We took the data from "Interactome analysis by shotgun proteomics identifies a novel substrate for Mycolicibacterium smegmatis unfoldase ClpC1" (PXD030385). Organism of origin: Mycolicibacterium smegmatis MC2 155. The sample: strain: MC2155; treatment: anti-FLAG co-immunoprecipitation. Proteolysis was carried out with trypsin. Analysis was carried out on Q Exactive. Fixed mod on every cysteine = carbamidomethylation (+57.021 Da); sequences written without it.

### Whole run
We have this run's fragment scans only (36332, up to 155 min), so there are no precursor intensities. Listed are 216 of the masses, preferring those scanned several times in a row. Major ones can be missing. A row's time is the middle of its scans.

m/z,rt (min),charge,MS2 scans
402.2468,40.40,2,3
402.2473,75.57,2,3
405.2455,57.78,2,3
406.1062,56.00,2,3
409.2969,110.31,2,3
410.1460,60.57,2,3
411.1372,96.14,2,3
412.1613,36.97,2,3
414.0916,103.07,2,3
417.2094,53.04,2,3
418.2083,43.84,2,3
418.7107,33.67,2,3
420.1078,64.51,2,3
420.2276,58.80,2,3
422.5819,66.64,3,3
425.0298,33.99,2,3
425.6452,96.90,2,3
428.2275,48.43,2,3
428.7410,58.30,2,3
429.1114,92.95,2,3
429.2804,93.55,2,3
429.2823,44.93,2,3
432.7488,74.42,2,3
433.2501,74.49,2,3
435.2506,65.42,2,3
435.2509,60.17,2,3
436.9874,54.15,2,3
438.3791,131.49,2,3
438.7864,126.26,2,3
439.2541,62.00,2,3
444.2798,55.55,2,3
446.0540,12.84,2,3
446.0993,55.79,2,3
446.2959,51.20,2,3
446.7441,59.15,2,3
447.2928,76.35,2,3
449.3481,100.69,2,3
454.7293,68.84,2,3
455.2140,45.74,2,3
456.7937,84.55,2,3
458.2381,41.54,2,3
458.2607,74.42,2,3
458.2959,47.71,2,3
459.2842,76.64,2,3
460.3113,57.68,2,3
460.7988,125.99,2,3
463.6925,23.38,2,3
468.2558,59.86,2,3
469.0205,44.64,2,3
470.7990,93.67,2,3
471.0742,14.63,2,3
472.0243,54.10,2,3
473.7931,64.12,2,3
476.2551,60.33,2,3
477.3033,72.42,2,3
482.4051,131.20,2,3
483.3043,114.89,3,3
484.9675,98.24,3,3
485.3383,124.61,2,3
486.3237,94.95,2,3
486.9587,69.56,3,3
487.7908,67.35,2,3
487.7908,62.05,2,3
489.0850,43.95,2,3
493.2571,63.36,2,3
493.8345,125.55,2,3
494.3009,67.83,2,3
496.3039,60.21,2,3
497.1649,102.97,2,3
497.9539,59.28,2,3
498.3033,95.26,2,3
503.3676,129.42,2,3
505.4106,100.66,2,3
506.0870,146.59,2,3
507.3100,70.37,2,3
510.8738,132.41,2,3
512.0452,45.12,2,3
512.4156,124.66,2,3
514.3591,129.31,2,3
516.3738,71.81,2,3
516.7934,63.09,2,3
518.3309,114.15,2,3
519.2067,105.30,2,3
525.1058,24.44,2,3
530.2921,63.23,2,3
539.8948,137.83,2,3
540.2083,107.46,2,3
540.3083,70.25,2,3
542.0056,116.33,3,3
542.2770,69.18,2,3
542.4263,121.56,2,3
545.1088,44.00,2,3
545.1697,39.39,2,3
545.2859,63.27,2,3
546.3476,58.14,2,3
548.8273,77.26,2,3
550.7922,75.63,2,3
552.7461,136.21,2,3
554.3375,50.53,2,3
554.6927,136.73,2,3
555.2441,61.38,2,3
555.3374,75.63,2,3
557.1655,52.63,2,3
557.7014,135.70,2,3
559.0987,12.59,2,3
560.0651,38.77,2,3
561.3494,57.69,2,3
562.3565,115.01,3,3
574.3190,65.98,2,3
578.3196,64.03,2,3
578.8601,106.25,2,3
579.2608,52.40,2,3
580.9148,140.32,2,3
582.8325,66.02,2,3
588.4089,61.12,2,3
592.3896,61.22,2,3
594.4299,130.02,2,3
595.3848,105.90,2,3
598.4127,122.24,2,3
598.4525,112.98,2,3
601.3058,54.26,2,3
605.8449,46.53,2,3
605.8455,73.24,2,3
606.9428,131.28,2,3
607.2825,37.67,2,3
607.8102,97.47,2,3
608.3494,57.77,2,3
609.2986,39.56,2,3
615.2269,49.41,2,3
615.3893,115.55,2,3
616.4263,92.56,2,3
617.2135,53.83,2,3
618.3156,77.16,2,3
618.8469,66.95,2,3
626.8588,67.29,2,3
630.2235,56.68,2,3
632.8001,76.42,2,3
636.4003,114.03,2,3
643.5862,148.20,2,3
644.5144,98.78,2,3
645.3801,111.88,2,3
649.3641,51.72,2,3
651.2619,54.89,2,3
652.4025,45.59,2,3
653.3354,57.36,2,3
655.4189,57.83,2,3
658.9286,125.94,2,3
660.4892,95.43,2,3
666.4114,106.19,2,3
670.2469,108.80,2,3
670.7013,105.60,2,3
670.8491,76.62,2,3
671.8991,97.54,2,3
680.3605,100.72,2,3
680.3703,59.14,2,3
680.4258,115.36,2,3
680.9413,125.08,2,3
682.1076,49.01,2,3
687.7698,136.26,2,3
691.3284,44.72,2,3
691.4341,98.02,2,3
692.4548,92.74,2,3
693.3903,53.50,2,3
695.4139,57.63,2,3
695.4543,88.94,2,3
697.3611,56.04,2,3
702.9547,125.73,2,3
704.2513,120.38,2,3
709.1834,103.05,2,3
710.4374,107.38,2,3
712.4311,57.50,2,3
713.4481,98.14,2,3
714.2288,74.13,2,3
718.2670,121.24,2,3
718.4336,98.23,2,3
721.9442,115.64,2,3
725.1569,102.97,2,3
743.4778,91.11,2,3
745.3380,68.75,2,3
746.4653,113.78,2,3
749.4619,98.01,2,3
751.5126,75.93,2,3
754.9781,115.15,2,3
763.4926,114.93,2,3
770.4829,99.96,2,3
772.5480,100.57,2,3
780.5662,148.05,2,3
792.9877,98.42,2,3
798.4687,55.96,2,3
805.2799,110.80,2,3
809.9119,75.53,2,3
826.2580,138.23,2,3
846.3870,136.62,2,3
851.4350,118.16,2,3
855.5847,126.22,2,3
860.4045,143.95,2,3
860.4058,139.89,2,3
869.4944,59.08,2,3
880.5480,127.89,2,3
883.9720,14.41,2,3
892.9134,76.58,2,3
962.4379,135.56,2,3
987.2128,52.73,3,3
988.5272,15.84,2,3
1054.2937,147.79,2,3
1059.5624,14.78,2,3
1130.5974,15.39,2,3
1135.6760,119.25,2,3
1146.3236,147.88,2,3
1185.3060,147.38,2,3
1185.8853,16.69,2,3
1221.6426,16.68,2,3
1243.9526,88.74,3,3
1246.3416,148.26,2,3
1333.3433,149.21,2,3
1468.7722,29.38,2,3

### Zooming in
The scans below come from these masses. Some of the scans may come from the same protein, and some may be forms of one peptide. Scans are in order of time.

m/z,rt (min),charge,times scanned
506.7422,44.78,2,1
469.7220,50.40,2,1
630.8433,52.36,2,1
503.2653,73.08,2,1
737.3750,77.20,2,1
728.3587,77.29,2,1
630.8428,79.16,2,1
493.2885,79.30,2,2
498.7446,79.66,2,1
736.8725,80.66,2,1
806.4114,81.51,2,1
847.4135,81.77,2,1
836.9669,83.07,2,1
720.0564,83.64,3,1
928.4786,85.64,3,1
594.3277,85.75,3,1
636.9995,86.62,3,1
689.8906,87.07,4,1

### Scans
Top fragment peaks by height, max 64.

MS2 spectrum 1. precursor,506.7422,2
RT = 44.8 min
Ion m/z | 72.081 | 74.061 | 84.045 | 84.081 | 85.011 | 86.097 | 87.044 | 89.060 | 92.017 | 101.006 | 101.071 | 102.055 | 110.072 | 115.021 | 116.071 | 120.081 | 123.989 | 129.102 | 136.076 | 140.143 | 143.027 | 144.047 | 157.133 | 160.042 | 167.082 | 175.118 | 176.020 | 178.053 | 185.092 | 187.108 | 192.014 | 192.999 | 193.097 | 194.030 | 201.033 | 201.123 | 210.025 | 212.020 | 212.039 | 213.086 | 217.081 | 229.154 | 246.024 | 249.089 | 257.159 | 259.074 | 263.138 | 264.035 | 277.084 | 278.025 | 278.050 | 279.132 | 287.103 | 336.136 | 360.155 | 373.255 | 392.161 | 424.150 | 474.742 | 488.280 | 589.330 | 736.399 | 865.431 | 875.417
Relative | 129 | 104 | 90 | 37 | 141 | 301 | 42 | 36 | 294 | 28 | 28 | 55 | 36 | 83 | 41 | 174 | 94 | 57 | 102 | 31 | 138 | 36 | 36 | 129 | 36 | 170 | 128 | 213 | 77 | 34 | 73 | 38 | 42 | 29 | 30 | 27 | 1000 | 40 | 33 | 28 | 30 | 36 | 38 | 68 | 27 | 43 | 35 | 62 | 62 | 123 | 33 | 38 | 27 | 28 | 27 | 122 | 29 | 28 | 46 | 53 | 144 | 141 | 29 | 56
Assigned peaks: 175.118 [y1 +R], 373.255 [y3 +VV], 488.280 [y4 +D], 589.330 [y5 +T], 736.399 [y6 +F], 865.431 [y7 +E], 277.084 [b2 +M[Oxidation]E], 424.150 [b3 +F], 257.159 [y2-NH3], 213.086 [b2-CH4SO], 259.074 [b2-H2O], 360.155 [b3-CH4SO], 249.089 [a2], 474.742 [precursor-CH4SO^2+], 72.081 [imm(V)], 74.061 [imm(T)], 84.045 [imm(E-H2O)], 102.055 [imm(E)], 120.081 [imm(F)]
Peptide call: M[Oxidation]EFTDVVR
Probability: 0.99

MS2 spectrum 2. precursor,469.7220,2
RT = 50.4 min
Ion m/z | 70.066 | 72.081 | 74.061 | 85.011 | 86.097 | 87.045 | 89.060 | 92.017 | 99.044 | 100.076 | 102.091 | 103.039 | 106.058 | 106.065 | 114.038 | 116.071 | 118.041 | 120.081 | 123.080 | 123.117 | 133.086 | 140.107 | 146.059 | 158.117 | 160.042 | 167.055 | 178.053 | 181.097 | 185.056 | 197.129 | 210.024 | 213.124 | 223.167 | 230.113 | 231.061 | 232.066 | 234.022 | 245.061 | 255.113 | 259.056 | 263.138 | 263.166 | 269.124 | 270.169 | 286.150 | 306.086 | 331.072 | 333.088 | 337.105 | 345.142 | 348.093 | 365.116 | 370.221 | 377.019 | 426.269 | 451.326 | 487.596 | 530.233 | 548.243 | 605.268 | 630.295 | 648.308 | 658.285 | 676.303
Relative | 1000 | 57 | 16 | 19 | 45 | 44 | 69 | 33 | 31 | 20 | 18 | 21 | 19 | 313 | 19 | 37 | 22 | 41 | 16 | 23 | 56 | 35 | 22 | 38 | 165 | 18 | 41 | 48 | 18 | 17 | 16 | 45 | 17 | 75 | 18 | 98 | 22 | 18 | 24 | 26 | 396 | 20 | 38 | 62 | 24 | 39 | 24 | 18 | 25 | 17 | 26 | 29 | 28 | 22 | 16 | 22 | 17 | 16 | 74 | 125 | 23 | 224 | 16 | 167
Assigned peaks: 263.138 [y2 +PF], 286.150 [b2 +ER], 548.243 [b4 +FD], 605.268 [b5 +G], 676.303 [b6 +A], 269.124 [b2-NH3], 530.233 [b4-H2O], 648.308 [a6], 70.066 [imm(P)], 120.081 [imm(F)]
Peptide call: ERFDGAPF
Probability: 0.90

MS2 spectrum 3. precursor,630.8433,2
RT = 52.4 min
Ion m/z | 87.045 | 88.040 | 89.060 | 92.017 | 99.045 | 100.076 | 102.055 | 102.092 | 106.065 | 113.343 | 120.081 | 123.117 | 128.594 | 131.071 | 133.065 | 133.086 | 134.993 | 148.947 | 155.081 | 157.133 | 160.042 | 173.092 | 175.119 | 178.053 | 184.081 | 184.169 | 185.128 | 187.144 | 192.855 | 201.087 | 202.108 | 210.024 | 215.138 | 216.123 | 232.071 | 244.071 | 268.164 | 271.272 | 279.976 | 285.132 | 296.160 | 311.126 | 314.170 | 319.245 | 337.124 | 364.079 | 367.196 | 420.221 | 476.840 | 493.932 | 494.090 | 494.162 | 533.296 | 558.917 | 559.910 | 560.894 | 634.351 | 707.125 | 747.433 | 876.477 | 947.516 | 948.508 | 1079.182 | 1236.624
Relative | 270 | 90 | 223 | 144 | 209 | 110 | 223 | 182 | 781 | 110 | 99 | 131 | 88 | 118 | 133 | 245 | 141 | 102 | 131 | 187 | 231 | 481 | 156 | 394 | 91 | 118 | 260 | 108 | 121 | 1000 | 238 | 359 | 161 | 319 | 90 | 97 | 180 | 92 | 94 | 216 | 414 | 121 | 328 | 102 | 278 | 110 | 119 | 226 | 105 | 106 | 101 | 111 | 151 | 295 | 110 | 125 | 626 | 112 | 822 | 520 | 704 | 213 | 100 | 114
Assigned peaks: 175.119 [y1 +R], 420.221 [y4 +TGS], 634.351 [y6 +TI], 747.433 [y7 +L], 876.477 [y8 +E], 947.516 [y9 +A], 201.087 [b2 +EA], 314.170 [b3 +L], 296.160 [b3-H2O], 367.196 [b4-H2O], 102.055 [a1], 173.092 [a2]
Peptide call: EALAELTITGSR
Probability: 0.99

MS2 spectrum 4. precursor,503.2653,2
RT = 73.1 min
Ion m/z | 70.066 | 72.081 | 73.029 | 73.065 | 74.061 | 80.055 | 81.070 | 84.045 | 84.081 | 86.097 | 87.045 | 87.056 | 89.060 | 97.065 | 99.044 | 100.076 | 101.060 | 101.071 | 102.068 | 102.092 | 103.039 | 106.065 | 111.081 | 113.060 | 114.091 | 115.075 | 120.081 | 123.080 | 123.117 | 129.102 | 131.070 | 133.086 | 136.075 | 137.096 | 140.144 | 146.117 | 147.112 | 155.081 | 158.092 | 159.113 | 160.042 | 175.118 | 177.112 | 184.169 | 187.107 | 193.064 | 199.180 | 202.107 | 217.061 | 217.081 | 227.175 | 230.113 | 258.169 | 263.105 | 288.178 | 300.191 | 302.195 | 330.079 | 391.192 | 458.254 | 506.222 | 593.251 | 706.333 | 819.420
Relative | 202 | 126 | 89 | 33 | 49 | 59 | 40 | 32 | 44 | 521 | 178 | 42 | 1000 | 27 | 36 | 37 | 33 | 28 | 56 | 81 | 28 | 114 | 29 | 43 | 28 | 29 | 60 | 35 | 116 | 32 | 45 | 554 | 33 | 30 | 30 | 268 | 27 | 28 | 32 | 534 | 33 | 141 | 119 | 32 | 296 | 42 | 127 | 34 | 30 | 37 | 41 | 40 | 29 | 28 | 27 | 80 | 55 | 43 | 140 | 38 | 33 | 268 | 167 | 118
Assigned peaks: 175.118 [y1 +R], 391.192 [y3 +SE], 506.222 [y4 +D], 593.251 [y5 +S], 706.333 [y6 +I], 819.420 [y7 +L], 187.107 [b2 +SV], 300.191 [b3 +L], 158.092 [y1-NH3], 159.113 [a2], 72.081 [imm(V)], 84.045 [imm(E-H2O)], 86.097 [imm(L/I)]
Peptide call: SVLISDSER
Probability: 0.99

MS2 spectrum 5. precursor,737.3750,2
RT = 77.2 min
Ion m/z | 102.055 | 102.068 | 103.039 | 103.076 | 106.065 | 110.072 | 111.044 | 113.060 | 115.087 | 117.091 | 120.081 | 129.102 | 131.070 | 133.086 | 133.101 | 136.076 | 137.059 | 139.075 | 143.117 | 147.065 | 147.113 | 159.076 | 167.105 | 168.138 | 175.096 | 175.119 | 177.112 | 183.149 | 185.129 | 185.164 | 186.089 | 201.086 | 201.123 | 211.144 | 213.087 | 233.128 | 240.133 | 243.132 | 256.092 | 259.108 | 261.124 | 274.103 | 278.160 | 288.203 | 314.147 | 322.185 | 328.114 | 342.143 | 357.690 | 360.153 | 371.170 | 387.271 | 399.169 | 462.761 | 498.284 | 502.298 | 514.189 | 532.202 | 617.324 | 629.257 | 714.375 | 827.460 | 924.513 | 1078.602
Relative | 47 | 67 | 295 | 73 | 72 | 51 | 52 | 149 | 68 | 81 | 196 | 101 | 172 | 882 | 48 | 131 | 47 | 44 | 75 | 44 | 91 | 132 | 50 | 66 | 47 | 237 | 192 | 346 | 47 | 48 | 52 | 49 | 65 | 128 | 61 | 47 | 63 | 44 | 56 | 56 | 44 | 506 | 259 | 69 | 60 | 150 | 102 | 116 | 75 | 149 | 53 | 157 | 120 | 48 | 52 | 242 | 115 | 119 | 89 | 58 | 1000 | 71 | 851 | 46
Assigned peaks: 175.119 [y1 +R], 288.203 [y2 +L], 387.271 [y3 +V], 502.298 [y4 +D], 617.324 [y5 +D], 714.375 [y6 +P], 357.690 [y6^2+], 827.460 [y7 +L], 924.513 [y8 +P], 462.761 [y8^2+], 259.108 [b2-NH3], 360.153 [b3-NH3], 532.202 [b5-NH3], 629.257 [b6-NH3], 256.092 [int(TGD-H2O)], 274.103 [int(TGD)], 328.114 [int(PDD)], 120.081 [imm(F)]
Peptide call: QFTGDPLPDDVLR with an M+1 precursor
Probability: 0.99

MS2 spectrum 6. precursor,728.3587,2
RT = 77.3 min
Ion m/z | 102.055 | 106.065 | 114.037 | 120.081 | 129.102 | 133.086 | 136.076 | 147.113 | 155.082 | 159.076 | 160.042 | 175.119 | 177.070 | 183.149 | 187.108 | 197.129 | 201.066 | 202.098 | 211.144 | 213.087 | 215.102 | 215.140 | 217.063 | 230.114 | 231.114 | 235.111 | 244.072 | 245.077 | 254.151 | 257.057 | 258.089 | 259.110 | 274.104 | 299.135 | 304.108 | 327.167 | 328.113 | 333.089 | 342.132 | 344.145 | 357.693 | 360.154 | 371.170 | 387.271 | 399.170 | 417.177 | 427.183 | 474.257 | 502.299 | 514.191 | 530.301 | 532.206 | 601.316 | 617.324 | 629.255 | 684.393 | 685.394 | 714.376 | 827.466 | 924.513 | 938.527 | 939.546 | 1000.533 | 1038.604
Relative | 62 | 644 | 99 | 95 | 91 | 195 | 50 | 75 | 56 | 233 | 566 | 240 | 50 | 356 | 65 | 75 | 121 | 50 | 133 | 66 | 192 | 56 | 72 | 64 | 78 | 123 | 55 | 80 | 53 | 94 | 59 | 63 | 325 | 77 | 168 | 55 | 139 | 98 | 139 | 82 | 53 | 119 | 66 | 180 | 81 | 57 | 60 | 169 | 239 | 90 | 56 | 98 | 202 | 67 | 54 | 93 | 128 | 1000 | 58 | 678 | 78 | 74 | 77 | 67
Assigned peaks: 175.119 [y1 +R], 387.271 [y3 +VL], 502.299 [y4 +D], 617.324 [y5 +D], 714.376 [y6 +P], 357.693 [y6^2+], 827.466 [y7 +L], 924.513 [y8 +P], 259.110 [b2 +[Gln->pyro-Glu]-QF], 360.154 [b3 +T], 417.177 [b4 +G], 532.206 [b5 +D], 629.255 [b6 +P], 399.170 [b4-H2O], 514.191 [b5-H2O], 231.114 [a2], 274.104 [int(TGD)], 328.113 [int(PDD)], 427.183 [int(PDDV)], 120.081 [imm(F)]
Peptide call: [Gln->pyro-Glu]-QFTGDPLPDDVLR
Probability: 0.99

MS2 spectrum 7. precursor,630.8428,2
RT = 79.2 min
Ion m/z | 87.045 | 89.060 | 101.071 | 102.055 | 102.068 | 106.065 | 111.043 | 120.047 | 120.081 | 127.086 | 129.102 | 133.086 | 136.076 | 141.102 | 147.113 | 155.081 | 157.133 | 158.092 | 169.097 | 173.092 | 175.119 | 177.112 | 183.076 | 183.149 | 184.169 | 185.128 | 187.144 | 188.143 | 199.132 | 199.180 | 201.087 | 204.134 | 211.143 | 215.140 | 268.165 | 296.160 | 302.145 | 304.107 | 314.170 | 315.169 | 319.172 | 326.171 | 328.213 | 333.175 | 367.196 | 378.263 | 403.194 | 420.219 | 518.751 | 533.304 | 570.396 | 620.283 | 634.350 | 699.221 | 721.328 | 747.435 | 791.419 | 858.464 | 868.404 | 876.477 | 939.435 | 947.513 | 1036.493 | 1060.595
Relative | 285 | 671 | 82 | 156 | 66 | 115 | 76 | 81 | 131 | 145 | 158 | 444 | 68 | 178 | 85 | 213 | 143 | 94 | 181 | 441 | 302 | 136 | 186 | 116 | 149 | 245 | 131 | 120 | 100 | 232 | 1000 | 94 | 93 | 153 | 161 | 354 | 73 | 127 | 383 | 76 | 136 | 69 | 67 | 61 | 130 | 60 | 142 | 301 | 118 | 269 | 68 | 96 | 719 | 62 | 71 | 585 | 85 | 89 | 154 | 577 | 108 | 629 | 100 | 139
The same precursor as scan 3, but 27 min later. Shared peaks include that scan's b2, b3, y1, y4, y6, y7, y8 and y9.
Assigned peaks: 175.119 [y1 +R], 319.172 [y3 +GS], 420.219 [y4 +T], 533.304 [y5 +I], 634.350 [y6 +T], 747.435 [y7 +L], 876.477 [y8 +E], 947.513 [y9 +A], 1060.595 [y10 +L], 201.087 [b2 +EA], 314.170 [b3 +L], 158.092 [y1-NH3], 302.145 [y3-NH3], 403.194 [y4-NH3], 858.464 [y8-H2O], 183.076 [b2-H2O], 296.160 [b3-H2O], 367.196 [b4-H2O], 102.055 [a1], 173.092 [a2], 157.133 [int(AL-CO)], 185.128 [int(AL)], 187.144 [int(LT-CO)], 215.140 [int(LT)]
Peptide call: EALAELTITGSR
Probability: 0.99

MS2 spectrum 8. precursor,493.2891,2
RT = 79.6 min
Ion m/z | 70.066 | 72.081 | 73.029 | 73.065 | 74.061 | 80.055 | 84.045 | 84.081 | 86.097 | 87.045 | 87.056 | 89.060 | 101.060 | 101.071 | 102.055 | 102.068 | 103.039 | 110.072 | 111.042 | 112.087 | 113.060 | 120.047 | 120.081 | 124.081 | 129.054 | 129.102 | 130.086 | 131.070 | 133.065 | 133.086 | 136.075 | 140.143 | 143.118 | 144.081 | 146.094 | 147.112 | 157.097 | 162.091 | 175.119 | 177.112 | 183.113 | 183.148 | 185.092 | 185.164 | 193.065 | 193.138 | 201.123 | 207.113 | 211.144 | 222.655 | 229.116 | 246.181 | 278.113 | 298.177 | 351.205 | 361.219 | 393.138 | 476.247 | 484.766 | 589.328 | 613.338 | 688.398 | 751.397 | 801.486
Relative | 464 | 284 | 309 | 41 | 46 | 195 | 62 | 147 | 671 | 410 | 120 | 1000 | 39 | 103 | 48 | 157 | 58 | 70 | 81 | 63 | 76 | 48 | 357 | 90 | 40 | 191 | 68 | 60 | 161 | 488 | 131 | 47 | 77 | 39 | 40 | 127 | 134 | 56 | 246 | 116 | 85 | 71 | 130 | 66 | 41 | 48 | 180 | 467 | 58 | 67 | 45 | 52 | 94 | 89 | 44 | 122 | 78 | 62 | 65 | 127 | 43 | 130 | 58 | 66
Assigned peaks: 175.119 [y1 +R], 361.219 [y3 +VS], 476.247 [y4 +D], 589.328 [y5 +L], 688.398 [y6 +V], 801.486 [y7 +L], 185.092 [b2 +SP], 298.177 [b3 +L], 157.097 [a2], 70.066 [imm(P)], 72.081 [imm(V)], 86.097 [imm(L/I)], 112.087 [imm(R-NH3)]
Peptide call: SPLVLDVSR
Probability: 0.99

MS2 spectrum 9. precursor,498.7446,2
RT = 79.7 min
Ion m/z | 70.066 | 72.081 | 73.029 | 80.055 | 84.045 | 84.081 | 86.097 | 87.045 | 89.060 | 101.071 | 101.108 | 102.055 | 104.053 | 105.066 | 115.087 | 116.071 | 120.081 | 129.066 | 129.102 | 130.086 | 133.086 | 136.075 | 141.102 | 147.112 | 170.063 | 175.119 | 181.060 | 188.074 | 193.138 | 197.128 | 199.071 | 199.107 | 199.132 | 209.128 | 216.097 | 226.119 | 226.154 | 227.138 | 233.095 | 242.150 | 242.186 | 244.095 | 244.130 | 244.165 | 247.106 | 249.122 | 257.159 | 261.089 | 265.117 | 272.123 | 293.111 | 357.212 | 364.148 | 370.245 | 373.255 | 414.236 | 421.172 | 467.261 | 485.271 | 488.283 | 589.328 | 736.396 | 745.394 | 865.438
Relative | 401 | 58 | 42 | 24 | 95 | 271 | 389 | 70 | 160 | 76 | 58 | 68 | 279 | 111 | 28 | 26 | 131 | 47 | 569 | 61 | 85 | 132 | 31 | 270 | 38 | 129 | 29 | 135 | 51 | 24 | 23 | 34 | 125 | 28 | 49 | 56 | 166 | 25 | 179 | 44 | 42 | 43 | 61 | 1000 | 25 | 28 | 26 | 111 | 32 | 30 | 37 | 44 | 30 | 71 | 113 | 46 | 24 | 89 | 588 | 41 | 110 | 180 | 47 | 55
Against scan 1, the neutral mass is about 16.00 Da lighter. Shared peaks include scan 1's y1, y3, y4, y5, y6 and y7. Shifted by that mass: scan 1's b2 to 261.089.
Assigned peaks: 175.119 [y1 +R], 373.255 [y3 +VV], 488.283 [y4 +D], 589.328 [y5 +T], 736.396 [y6 +F], 865.438 [y7 +E], 261.089 [b2 +ME], 257.159 [y2-NH3], 233.095 [a2], 72.081 [imm(V)], 84.045 [imm(E-H2O)], 102.055 [imm(E)], 104.053 [imm(M)], 120.081 [imm(F)]
Peptide call: MEFTDVVR
Probability: 0.99

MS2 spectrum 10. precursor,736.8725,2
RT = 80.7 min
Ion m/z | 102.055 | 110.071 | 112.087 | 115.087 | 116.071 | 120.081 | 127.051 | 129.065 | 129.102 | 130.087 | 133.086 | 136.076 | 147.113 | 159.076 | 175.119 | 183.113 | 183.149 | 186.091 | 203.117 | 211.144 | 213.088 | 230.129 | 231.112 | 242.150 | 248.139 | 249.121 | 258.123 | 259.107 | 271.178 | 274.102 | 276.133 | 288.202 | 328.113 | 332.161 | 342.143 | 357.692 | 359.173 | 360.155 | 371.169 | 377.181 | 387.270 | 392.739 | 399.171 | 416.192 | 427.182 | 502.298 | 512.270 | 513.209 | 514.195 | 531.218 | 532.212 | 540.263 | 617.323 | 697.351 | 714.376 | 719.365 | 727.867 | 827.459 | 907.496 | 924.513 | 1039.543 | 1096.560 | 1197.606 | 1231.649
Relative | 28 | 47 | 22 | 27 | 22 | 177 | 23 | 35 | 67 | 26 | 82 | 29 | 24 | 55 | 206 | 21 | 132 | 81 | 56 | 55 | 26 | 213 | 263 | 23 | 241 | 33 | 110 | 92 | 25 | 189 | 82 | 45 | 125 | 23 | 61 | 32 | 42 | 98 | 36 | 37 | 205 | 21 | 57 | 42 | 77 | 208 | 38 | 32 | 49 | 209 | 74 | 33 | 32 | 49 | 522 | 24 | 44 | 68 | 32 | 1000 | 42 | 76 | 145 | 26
Against scan 6, this peptide measures about 17.03 Da heavier. The peaks in common include scan 6's y1, y3, y4, y5, y6, y6^2+, y7 and y8. Moved by the same mass: scan 6's b2 to 276.133, b3 to 377.181.
Assigned peaks: 175.119 [y1 +R], 288.202 [y2 +L], 387.270 [y3 +V], 502.298 [y4 +D], 617.323 [y5 +D], 714.376 [y6 +P], 357.692 [y6^2+], 827.459 [y7 +L], 924.513 [y8 +P], 1039.543 [y9 +D], 1096.560 [y10 +G], 1197.606 [y11 +T], 276.133 [b2 +QF], 377.181 [b3 +T], 271.178 [y2-NH3], 697.351 [y6-NH3], 258.123 [b2-H2O], 259.107 [b2-NH3], 359.173 [b3-H2O], 360.155 [b3-NH3], 416.192 [b4-H2O], 531.218 [b5-H2O], 248.139 [a2], 727.867 [precursor-H2O^2+], 159.076 [int(TG)], 183.149 [int(PL-CO)], 211.144 [int(PL)], 213.088 [int(DP)], 231.112 [int(FT-H2O)], 249.121 [int(FT)], 274.102 [int(TGD)], 328.113 [int(PDD)], 427.182 [int(PDDV)], 540.263 [int(PDDVL)], 112.087 [imm(R-NH3)], 120.081 [imm(F)]
Peptide call: QFTGDPLPDDVLR
Probability: 0.99

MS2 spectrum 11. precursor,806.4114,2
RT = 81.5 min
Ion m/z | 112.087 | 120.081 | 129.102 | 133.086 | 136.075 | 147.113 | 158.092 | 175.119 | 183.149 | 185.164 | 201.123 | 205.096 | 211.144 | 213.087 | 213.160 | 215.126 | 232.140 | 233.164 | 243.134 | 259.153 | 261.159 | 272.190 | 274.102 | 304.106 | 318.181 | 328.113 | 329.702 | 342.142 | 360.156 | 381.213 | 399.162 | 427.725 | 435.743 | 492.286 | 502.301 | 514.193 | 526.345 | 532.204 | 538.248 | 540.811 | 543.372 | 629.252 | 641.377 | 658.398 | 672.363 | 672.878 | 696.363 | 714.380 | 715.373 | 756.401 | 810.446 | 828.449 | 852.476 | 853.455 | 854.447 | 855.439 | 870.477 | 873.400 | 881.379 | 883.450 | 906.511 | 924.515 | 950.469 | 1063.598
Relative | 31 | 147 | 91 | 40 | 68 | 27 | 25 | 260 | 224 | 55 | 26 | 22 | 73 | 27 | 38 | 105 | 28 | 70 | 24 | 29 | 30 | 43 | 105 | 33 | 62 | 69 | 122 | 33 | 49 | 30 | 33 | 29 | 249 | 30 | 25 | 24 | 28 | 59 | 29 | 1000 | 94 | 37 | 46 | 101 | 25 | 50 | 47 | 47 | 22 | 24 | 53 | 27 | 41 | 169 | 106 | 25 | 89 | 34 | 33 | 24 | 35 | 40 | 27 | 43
Relative to scan 6, the neutral mass is about 156.11 Da heavier. Recurring here: scan 6's b3, b5, b6 and y1. Moved by the same mass, divided by the ion's charge: that scan's y3 to 543.372 (y4 here), y4 to 658.398 (y5 here), y6 to 870.477 (y7 here), y6^2+ to 435.743 (y7^2+ here).
Assigned peaks: 175.119 [y1 +R], 543.372 [y4 +VLR], 658.398 [y5 +D], 870.477 [y7 +PD], 435.743 [y7^2+], 492.286 [y8^2+ +L], 540.811 [y9^2+ +P], 360.156 [b3 +[Gln->pyro-Glu]-QFT], 532.204 [b5 +GD], 629.252 [b6 +P], 158.092 [y1-NH3], 526.345 [y4-NH3], 641.377 [y5-NH3], 756.401 [y6-NH3], 852.476 [y7-H2O], 853.455 [y7-NH3], 1063.598 [y9-NH3], 342.142 [b3-H2O], 399.162 [b4-H2O], 514.193 [b5-H2O], 183.149 [int(PL-CO)], 185.164 [int(VL-CO)], 211.144 [int(PL)], 213.087 [int(DP)], 213.160 [int(VL)], 274.102 [int(TGD)], 328.113 [int(PDD)], 538.248 [int(PLPDD)], 696.363 [int(PDDVLR)], 112.087 [imm(R-NH3)], 120.081 [imm(F)]
Peptide call: [Gln->pyro-Glu]-QFTGDPLPDDVLRR
Probability: 0.99

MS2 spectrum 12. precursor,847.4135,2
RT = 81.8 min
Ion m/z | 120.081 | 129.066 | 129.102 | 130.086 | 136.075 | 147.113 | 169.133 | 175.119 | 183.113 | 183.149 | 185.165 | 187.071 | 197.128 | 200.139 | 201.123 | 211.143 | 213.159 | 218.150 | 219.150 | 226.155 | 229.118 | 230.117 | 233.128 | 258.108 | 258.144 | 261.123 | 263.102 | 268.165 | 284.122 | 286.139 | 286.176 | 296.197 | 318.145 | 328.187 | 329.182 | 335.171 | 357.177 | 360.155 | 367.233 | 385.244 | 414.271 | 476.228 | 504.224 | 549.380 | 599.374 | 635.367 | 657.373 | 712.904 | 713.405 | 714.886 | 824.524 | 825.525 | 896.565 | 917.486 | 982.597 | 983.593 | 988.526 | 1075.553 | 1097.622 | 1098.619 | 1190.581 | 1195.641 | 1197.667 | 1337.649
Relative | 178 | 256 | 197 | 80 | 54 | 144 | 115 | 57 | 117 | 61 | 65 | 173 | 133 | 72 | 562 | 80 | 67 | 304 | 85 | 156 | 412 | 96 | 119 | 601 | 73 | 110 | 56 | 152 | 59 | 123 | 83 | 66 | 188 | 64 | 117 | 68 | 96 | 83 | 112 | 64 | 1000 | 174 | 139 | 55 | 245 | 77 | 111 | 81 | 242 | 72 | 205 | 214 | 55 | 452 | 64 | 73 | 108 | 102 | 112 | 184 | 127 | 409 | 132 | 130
Assigned peaks: 147.113 [y1 +K], 218.150 [y2 +A], 414.271 [y4 +PV], 657.373 [y6 +GW], 917.486 [y8 +PY], 988.526 [y9 +A], 1075.553 [y10 +S], 1190.581 [y11 +D], 1337.649 [y12 +F], 129.066 [b2 +AG], 258.108 [b3 +E], 357.177 [b4 +V], 129.102 [y1-H2O], 130.086 [y1-NH3], 200.139 [y2-H2O], 201.123 [y2-NH3], 329.182 [a4], 169.133 [int(PV-CO)], 187.071 [int(GE)], 197.128 [int(PV)], 229.118 [int(EV)], 233.128 [int(PY-CO)], 261.123 [int(PY)], 263.102 [int(FD)], 268.165 [int(PVA)], 286.139 [int(GEV)], 318.145 [int(PYG)], 504.224 [int(PYGW)], 120.081 [imm(F)], 136.075 [imm(Y)]
Peptide call: AGEVFDSAPYGWPVAK
Probability: 0.99

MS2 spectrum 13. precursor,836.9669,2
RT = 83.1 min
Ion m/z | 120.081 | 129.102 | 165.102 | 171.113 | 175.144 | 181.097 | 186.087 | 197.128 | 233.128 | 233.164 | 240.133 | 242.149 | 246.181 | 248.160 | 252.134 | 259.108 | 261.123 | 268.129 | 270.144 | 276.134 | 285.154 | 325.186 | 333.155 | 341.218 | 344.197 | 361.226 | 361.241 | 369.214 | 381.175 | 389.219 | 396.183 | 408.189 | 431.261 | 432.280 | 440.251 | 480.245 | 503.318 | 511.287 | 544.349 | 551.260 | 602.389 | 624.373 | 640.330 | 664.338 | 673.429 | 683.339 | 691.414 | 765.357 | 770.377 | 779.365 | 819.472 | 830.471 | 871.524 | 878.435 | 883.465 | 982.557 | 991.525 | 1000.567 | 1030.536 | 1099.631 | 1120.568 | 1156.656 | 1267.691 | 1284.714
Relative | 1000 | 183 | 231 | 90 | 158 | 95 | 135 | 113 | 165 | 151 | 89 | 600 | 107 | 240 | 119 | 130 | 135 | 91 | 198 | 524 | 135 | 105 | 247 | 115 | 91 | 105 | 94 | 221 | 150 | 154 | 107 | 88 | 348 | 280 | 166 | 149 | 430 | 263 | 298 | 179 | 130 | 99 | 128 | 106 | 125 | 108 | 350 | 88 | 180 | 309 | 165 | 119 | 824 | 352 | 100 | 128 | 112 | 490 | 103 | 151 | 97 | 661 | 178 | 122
Assigned peaks: 248.160 [y2 +TK], 361.241 [y3 +L], 432.280 [y4 +A], 503.318 [y5 +A], 602.389 [y6 +V], 673.429 [y7 +A], 871.524 [y9 +PT], 1000.567 [y10 +E], 1099.631 [y11 +V], 1156.656 [y12 +G], 1284.714 [y13 +Q], 242.149 [b3 +AGI], 389.219 [b4 +F], 129.102 [y1-H2O], 982.557 [y10-H2O], 1267.691 [y13-NH3], 361.226 [a4], 171.113 [int(GI)], 186.087 [int(QG)], 252.134 [int(PTA-H2O)], 270.144 [int(PTA)], 276.134 [int(FQ)], 285.154 [int(QGV)], 333.155 [int(FQG)], 369.214 [int(PTAV)], 440.251 [int(PTAVA)], 511.287 [int(PTAVAA)], 120.081 [imm(F)]
Peptide call: AGIFQGVEPTAVAALTK
Probability: 0.99

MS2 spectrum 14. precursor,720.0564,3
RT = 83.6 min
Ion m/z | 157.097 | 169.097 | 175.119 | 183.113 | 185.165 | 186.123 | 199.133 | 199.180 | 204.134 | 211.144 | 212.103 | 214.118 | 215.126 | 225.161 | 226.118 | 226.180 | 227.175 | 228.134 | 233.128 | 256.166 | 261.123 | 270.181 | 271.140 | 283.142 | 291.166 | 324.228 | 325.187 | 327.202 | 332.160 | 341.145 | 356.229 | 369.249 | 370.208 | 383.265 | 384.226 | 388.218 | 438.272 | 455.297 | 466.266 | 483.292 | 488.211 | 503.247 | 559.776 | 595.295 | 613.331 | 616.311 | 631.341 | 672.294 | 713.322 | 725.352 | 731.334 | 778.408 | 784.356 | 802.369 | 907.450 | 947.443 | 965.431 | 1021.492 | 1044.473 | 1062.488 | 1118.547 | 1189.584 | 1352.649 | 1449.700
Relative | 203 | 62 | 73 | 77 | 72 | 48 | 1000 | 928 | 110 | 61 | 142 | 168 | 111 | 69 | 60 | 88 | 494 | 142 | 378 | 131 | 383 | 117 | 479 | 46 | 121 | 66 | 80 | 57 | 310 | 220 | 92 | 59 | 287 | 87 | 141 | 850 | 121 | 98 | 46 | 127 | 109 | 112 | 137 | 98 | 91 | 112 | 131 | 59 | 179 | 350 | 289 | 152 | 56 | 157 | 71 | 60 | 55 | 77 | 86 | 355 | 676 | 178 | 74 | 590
Assigned peaks: 204.134 [y2 +GK], 291.166 [y3 +S], 388.218 [y4 +P], 503.247 [y5 +D], 631.341 [y6 +K], 778.408 [y7 +F], 907.450 [y8 +E], 1021.492 [y9 +N], 1118.547 [y10 +P], 559.776 [y10^2+], 1189.584 [y11 +A], 595.295 [y11^2+], 1352.649 [y12 +Y], 1449.700 [y13 +P], 725.352 [y13^2+], 227.175 [b2 +LI], 383.265 [b4 +VG], 186.123 [y2-H2O], 370.208 [y4-H2O], 613.331 [y6-H2O], 199.180 [a2], 157.097 [int(VG)], 169.097 [int(AP)], 211.144 [int(IP)], 212.103 [int(PN)], 214.118 [int(VN)], 228.134 [int(NI)], 233.128 [int(PY-CO)], 256.166 [int(VGV)], 261.123 [int(PY)], 270.181 [int(IVG)], 271.140 [int(GVN)], 283.142 [int(APN)], 325.187 [int(NIP)], 327.202 [int(VNI)], 332.160 [int(PYA)], 341.145 [int(PNE)], 369.249 [int(IVGV)], 384.226 [int(GVNI)], 488.211 [int(PNEF)], 616.311 [int(PNEFK)], 672.294 [int(PYAPNE)], 731.334 [int(PNEFKD)]
Peptide call: LIVGVNIPYAPNEFKDPSGK
Probability: 0.99

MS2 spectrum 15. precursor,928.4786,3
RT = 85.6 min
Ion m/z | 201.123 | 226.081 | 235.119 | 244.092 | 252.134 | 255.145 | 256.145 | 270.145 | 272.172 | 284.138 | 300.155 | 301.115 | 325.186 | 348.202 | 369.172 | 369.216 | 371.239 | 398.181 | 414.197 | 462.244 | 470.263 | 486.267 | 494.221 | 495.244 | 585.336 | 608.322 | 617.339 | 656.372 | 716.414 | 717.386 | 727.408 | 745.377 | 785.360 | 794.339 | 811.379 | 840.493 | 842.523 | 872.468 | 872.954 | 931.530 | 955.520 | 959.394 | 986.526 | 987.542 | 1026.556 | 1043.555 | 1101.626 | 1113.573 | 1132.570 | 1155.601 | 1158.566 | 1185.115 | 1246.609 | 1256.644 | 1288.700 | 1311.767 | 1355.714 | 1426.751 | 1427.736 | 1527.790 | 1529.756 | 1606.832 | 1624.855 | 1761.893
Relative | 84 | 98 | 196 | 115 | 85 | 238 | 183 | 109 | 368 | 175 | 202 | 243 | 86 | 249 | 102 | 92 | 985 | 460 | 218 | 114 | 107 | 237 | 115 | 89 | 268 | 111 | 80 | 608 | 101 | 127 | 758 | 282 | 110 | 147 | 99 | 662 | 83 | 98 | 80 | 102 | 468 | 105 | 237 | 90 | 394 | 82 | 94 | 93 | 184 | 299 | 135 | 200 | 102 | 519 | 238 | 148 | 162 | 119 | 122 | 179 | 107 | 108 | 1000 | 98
Assigned peaks: 272.172 [y2 +PR], 371.239 [y3 +V], 486.267 [y4 +D], 585.336 [y5 +V], 656.372 [y6 +A], 727.408 [y7 +A], 840.493 [y8 +L], 955.520 [y9 +D], 1026.556 [y10 +A], 1155.601 [y11 +E], 1256.644 [y12 +T], 1355.714 [y13 +V], 1426.751 [y14 +A], 1527.790 [y15 +T], 1624.855 [y16 +P], 1761.893 [y17 +H], 986.526 [y19^2+ +PL], 1043.555 [y20^2+ +N], 1185.115 [y22^2+ +PW], 300.155 [b3 +IGE], 414.197 [b4 +N], 811.379 [b7 +PWN], 1158.566 [b10 +PLH], 255.145 [y2-NH3], 1606.832 [y16-H2O], 872.954 [y17-NH3^2+], 494.221 [b5-NH3], 794.339 [b7-NH3], 201.123 [int(VT)], 226.081 [int(EN-H2O)], 235.119 [int(HP)], 244.092 [int(EN)], 252.134 [int(PTA-H2O)], 256.145 [int(PW-CO)], 270.145 [int(PTA)], 284.138 [int(PW)], 301.115 [int(GEN)], 325.186 [int(NPL)], 348.202 [int(PLH)], 398.181 [int(NPW)], 462.244 [int(NPLH)], 470.263 [int(PTAVT)], 608.322 [int(PWNPL)], 617.339 [int(PLHPTA)], 745.377 [int(PWNPLH)]
Peptide call: IGENPWNPLHPTAVTEADLAAVDVPR with an M+1 precursor
Probability: 0.99

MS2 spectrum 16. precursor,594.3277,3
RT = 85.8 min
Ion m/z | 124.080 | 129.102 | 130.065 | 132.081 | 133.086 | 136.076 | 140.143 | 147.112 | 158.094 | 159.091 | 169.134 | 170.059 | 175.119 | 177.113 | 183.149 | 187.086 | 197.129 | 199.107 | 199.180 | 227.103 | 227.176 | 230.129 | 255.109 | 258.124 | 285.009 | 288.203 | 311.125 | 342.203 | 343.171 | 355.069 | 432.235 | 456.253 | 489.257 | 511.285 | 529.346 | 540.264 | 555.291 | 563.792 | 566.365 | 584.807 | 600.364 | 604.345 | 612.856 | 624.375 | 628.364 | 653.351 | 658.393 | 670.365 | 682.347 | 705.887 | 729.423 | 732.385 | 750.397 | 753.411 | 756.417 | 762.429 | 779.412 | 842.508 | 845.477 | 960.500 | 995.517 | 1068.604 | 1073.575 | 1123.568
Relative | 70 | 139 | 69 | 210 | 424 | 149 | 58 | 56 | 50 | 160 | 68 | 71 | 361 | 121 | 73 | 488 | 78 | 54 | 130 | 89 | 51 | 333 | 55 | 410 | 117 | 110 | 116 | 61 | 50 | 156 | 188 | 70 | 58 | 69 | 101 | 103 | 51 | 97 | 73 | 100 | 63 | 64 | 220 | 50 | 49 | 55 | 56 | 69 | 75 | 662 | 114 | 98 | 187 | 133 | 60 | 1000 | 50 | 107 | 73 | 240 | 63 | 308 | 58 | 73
Assigned peaks: 175.119 [y1 +R], 288.203 [y2 +L], 529.346 [y4 +QL], 658.393 [y5 +E], 729.423 [y6 +A], 842.508 [y7 +I], 1068.604 [y9 +PE], 612.856 [y10^2+ +R], 670.365 [y11^2+ +D], 705.887 [y12^2+ +A], 762.429 [y13^2+ +I], 258.124 [b2 +AW], 158.094 [y1-NH3], 604.345 [y10-NH3^2+], 230.129 [a2], 199.107 [int(PE-CO)], 199.180 [int(LL-CO)], 227.103 [int(PE)], 227.176 [int(LL)], 343.171 [int(ADR)], 456.253 [int(IADR)], 540.264 [int(PEIAE)], 159.091 [imm(W)]
Peptide call: AWIADRPEIAEQLLR
Probability: 0.99

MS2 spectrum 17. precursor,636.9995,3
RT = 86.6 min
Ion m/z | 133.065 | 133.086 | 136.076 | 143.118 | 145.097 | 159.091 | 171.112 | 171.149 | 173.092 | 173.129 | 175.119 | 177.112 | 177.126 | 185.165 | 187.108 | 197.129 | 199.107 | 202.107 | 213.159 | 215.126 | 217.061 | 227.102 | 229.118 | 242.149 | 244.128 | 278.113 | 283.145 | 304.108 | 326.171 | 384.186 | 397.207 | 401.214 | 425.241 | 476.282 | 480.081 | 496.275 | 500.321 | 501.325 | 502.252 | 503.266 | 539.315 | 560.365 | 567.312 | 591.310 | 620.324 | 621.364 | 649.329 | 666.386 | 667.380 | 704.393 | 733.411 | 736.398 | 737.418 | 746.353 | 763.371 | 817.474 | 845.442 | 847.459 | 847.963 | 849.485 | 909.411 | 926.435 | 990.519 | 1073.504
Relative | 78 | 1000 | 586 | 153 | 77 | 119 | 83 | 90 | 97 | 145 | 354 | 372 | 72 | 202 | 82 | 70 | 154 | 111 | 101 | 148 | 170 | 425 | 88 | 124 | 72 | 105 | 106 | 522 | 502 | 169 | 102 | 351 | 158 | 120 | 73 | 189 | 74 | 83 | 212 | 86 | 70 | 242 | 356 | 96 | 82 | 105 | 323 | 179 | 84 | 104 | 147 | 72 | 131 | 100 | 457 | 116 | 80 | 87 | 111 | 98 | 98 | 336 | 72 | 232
Assigned peaks: 175.119 [y1 +R], 401.214 [y3 +PE], 649.329 [y5 +FT], 763.371 [y6 +N], 926.435 [y7 +Y], 1073.504 [y8 +F], 171.112 [b2 +VA], 397.207 [b4 +PE], 496.275 [b5 +V], 666.386 [b7 +VA], 737.418 [b8 +A], 384.186 [y3-NH3], 909.411 [y7-NH3], 143.118 [a2], 242.149 [int(VAA)], 326.171 [int(PEV)], 425.241 [int(PEVV)], 567.312 [int(PEVVAA)], 136.076 [imm(Y)]
Peptide call: VAPEVVAAVFYNFTPER
Probability: 0.99

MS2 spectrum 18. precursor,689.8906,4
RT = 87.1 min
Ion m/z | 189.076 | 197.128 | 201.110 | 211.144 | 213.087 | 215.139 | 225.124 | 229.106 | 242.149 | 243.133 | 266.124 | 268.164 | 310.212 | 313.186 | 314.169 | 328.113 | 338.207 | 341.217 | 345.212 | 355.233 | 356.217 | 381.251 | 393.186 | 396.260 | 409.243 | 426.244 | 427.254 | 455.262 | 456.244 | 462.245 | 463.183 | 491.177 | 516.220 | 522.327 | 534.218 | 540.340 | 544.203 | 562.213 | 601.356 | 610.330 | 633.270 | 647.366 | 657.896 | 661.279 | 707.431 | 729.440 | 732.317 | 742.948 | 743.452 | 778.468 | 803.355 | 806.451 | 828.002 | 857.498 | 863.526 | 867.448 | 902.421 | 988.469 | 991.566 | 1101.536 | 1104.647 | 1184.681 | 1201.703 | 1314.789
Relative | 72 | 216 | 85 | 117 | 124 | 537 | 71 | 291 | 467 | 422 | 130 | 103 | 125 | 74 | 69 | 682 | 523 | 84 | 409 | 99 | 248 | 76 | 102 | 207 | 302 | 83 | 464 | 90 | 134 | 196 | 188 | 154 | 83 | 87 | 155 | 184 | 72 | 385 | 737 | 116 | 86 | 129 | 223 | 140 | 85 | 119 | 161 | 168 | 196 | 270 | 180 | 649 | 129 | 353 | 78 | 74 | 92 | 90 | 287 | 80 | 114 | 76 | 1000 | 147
Assigned peaks: 345.212 [y3 +PTK], 610.330 [y5 +HQ], 806.451 [y7 +PV], 991.566 [y9 +GK], 1104.647 [y10 +L], 1201.703 [y11 +P], 601.356 [y11^2+], 1314.789 [y12 +L], 657.896 [y12^2+], 707.431 [y13^2+ +V], 742.948 [y14^2+ +A], 778.468 [y15^2+ +A], 828.002 [y16^2+ +V], 863.526 [y17^2+ +A], 243.133 [b2 +EL], 356.217 [b3 +L], 427.254 [b4 +A], 540.340 [b5 +I], 867.448 [b8 +PDD], 1101.536 [b10 +YA], 455.262 [y4-H2O], 456.244 [y4-NH3], 1184.681 [y11-NH3], 225.124 [b2-H2O], 338.207 [b3-H2O], 409.243 [b4-H2O], 522.327 [b5-H2O], 215.139 [a2], 197.128 [int(PV)], 211.144 [int(IP)], 213.087 [int(PD)], 242.149 [int(AVA)], 266.124 [int(HQ)], 268.164 [int(PLG)], 310.212 [int(VLP)], 313.186 [int(AVAA)], 328.113 [int(PDD)], 341.217 [int(VAAV)], 355.233 [int(AAVL)], 381.251 [int(AVLP)], 396.260 [int(PLGK)], 462.245 [int(PVHQ)], 491.177 [int(PDDY)], 562.213 [int(PDDYA)], 661.279 [int(PDDYAV)], 743.452 [y14^2+ isotope]
Peptide call: ELLAIPDDYAVAAVLPLGKPVHQPTK with an M+1 precursor
Probability: 0.99

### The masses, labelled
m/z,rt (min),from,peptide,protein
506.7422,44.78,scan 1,M[Oxidation]EFTDVVR,Nitroreductase (I7GDL6)
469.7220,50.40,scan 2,ERFDGAPF,Nitroreductase (I7GDL6)
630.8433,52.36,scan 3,EALAELTITGSR,Nitroreductase (I7GDL6)
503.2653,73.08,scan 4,SVLISDSER,CRP-like cAMP-activated global transcriptional regulator (I7GFH6)
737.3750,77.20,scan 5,QFTGDPLPDDVLR with an M+1 precursor,Nitroreductase (I7GDL6)
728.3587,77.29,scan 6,[Gln->pyro-Glu]-QFTGDPLPDDVLR,Nitroreductase (I7GDL6)
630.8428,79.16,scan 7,EALAELTITGSR,Nitroreductase (I7GDL6)
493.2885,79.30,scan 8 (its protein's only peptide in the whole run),SPLVLDVSR,"Metal-binding protein, possibly nucleic-acid binding protein (A0QV19) (rests on one peptide)"
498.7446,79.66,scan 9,MEFTDVVR,Nitroreductase (I7GDL6)
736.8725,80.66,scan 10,QFTGDPLPDDVLR,Nitroreductase (I7GDL6)
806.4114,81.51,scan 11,[Gln->pyro-Glu]-QFTGDPLPDDVLRR,Nitroreductase (I7GDL6)
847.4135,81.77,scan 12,AGEVFDSAPYGWPVAK,"ABC-type amino acid transport system, secreted component (A0QXB0)"
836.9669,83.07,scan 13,AGIFQGVEPTAVAALTK,CRP-like cAMP-activated global transcriptional regulator (I7GFH6)
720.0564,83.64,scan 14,LIVGVNIPYAPNEFKDPSGK,"ABC-type amino acid transport system, secreted component (A0QXB0)"
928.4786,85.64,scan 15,IGENPWNPLHPTAVTEADLAAVDVPR with an M+1 precursor,Nitroreductase (I7GDL6)
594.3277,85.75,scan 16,AWIADRPEIAEQLLR,CRP-like cAMP-activated global transcriptional regulator (I7GFH6)
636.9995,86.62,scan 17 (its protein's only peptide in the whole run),VAPEVVAAVFYNFTPER,SalK (A0QXC6) (rests on one peptide)
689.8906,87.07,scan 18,ELLAIPDDYAVAAVLPLGKPVHQPTK with an M+1 precursor,Nitroreductase (I7GDL6)

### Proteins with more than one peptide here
- Scans 1, 2, 3, 5, 6, 7, 9, 10, 11, 15 and 18: 7 peptides of Nitroreductase (MSMEI_5022, I7GDL6). These scans cover residues 1-8, 15-28, 57-68, 76-101, 172-197 and 210-217 of its 217 residues.
- Scans 4, 13 and 16: 3 peptides of CRP-like cAMP-activated global transcriptional regulator (MSMEI_6029, I7GFH6). These scans cover residues 8-24, 111-125 and 210-218 of its 224 residues.
- Scans 12 and 14: 2 peptides of ABC-type amino acid transport system, secreted component (MSMEG_3235, A0QXB0). These scans cover residues 58-77 and 235-250 of its 295 residues.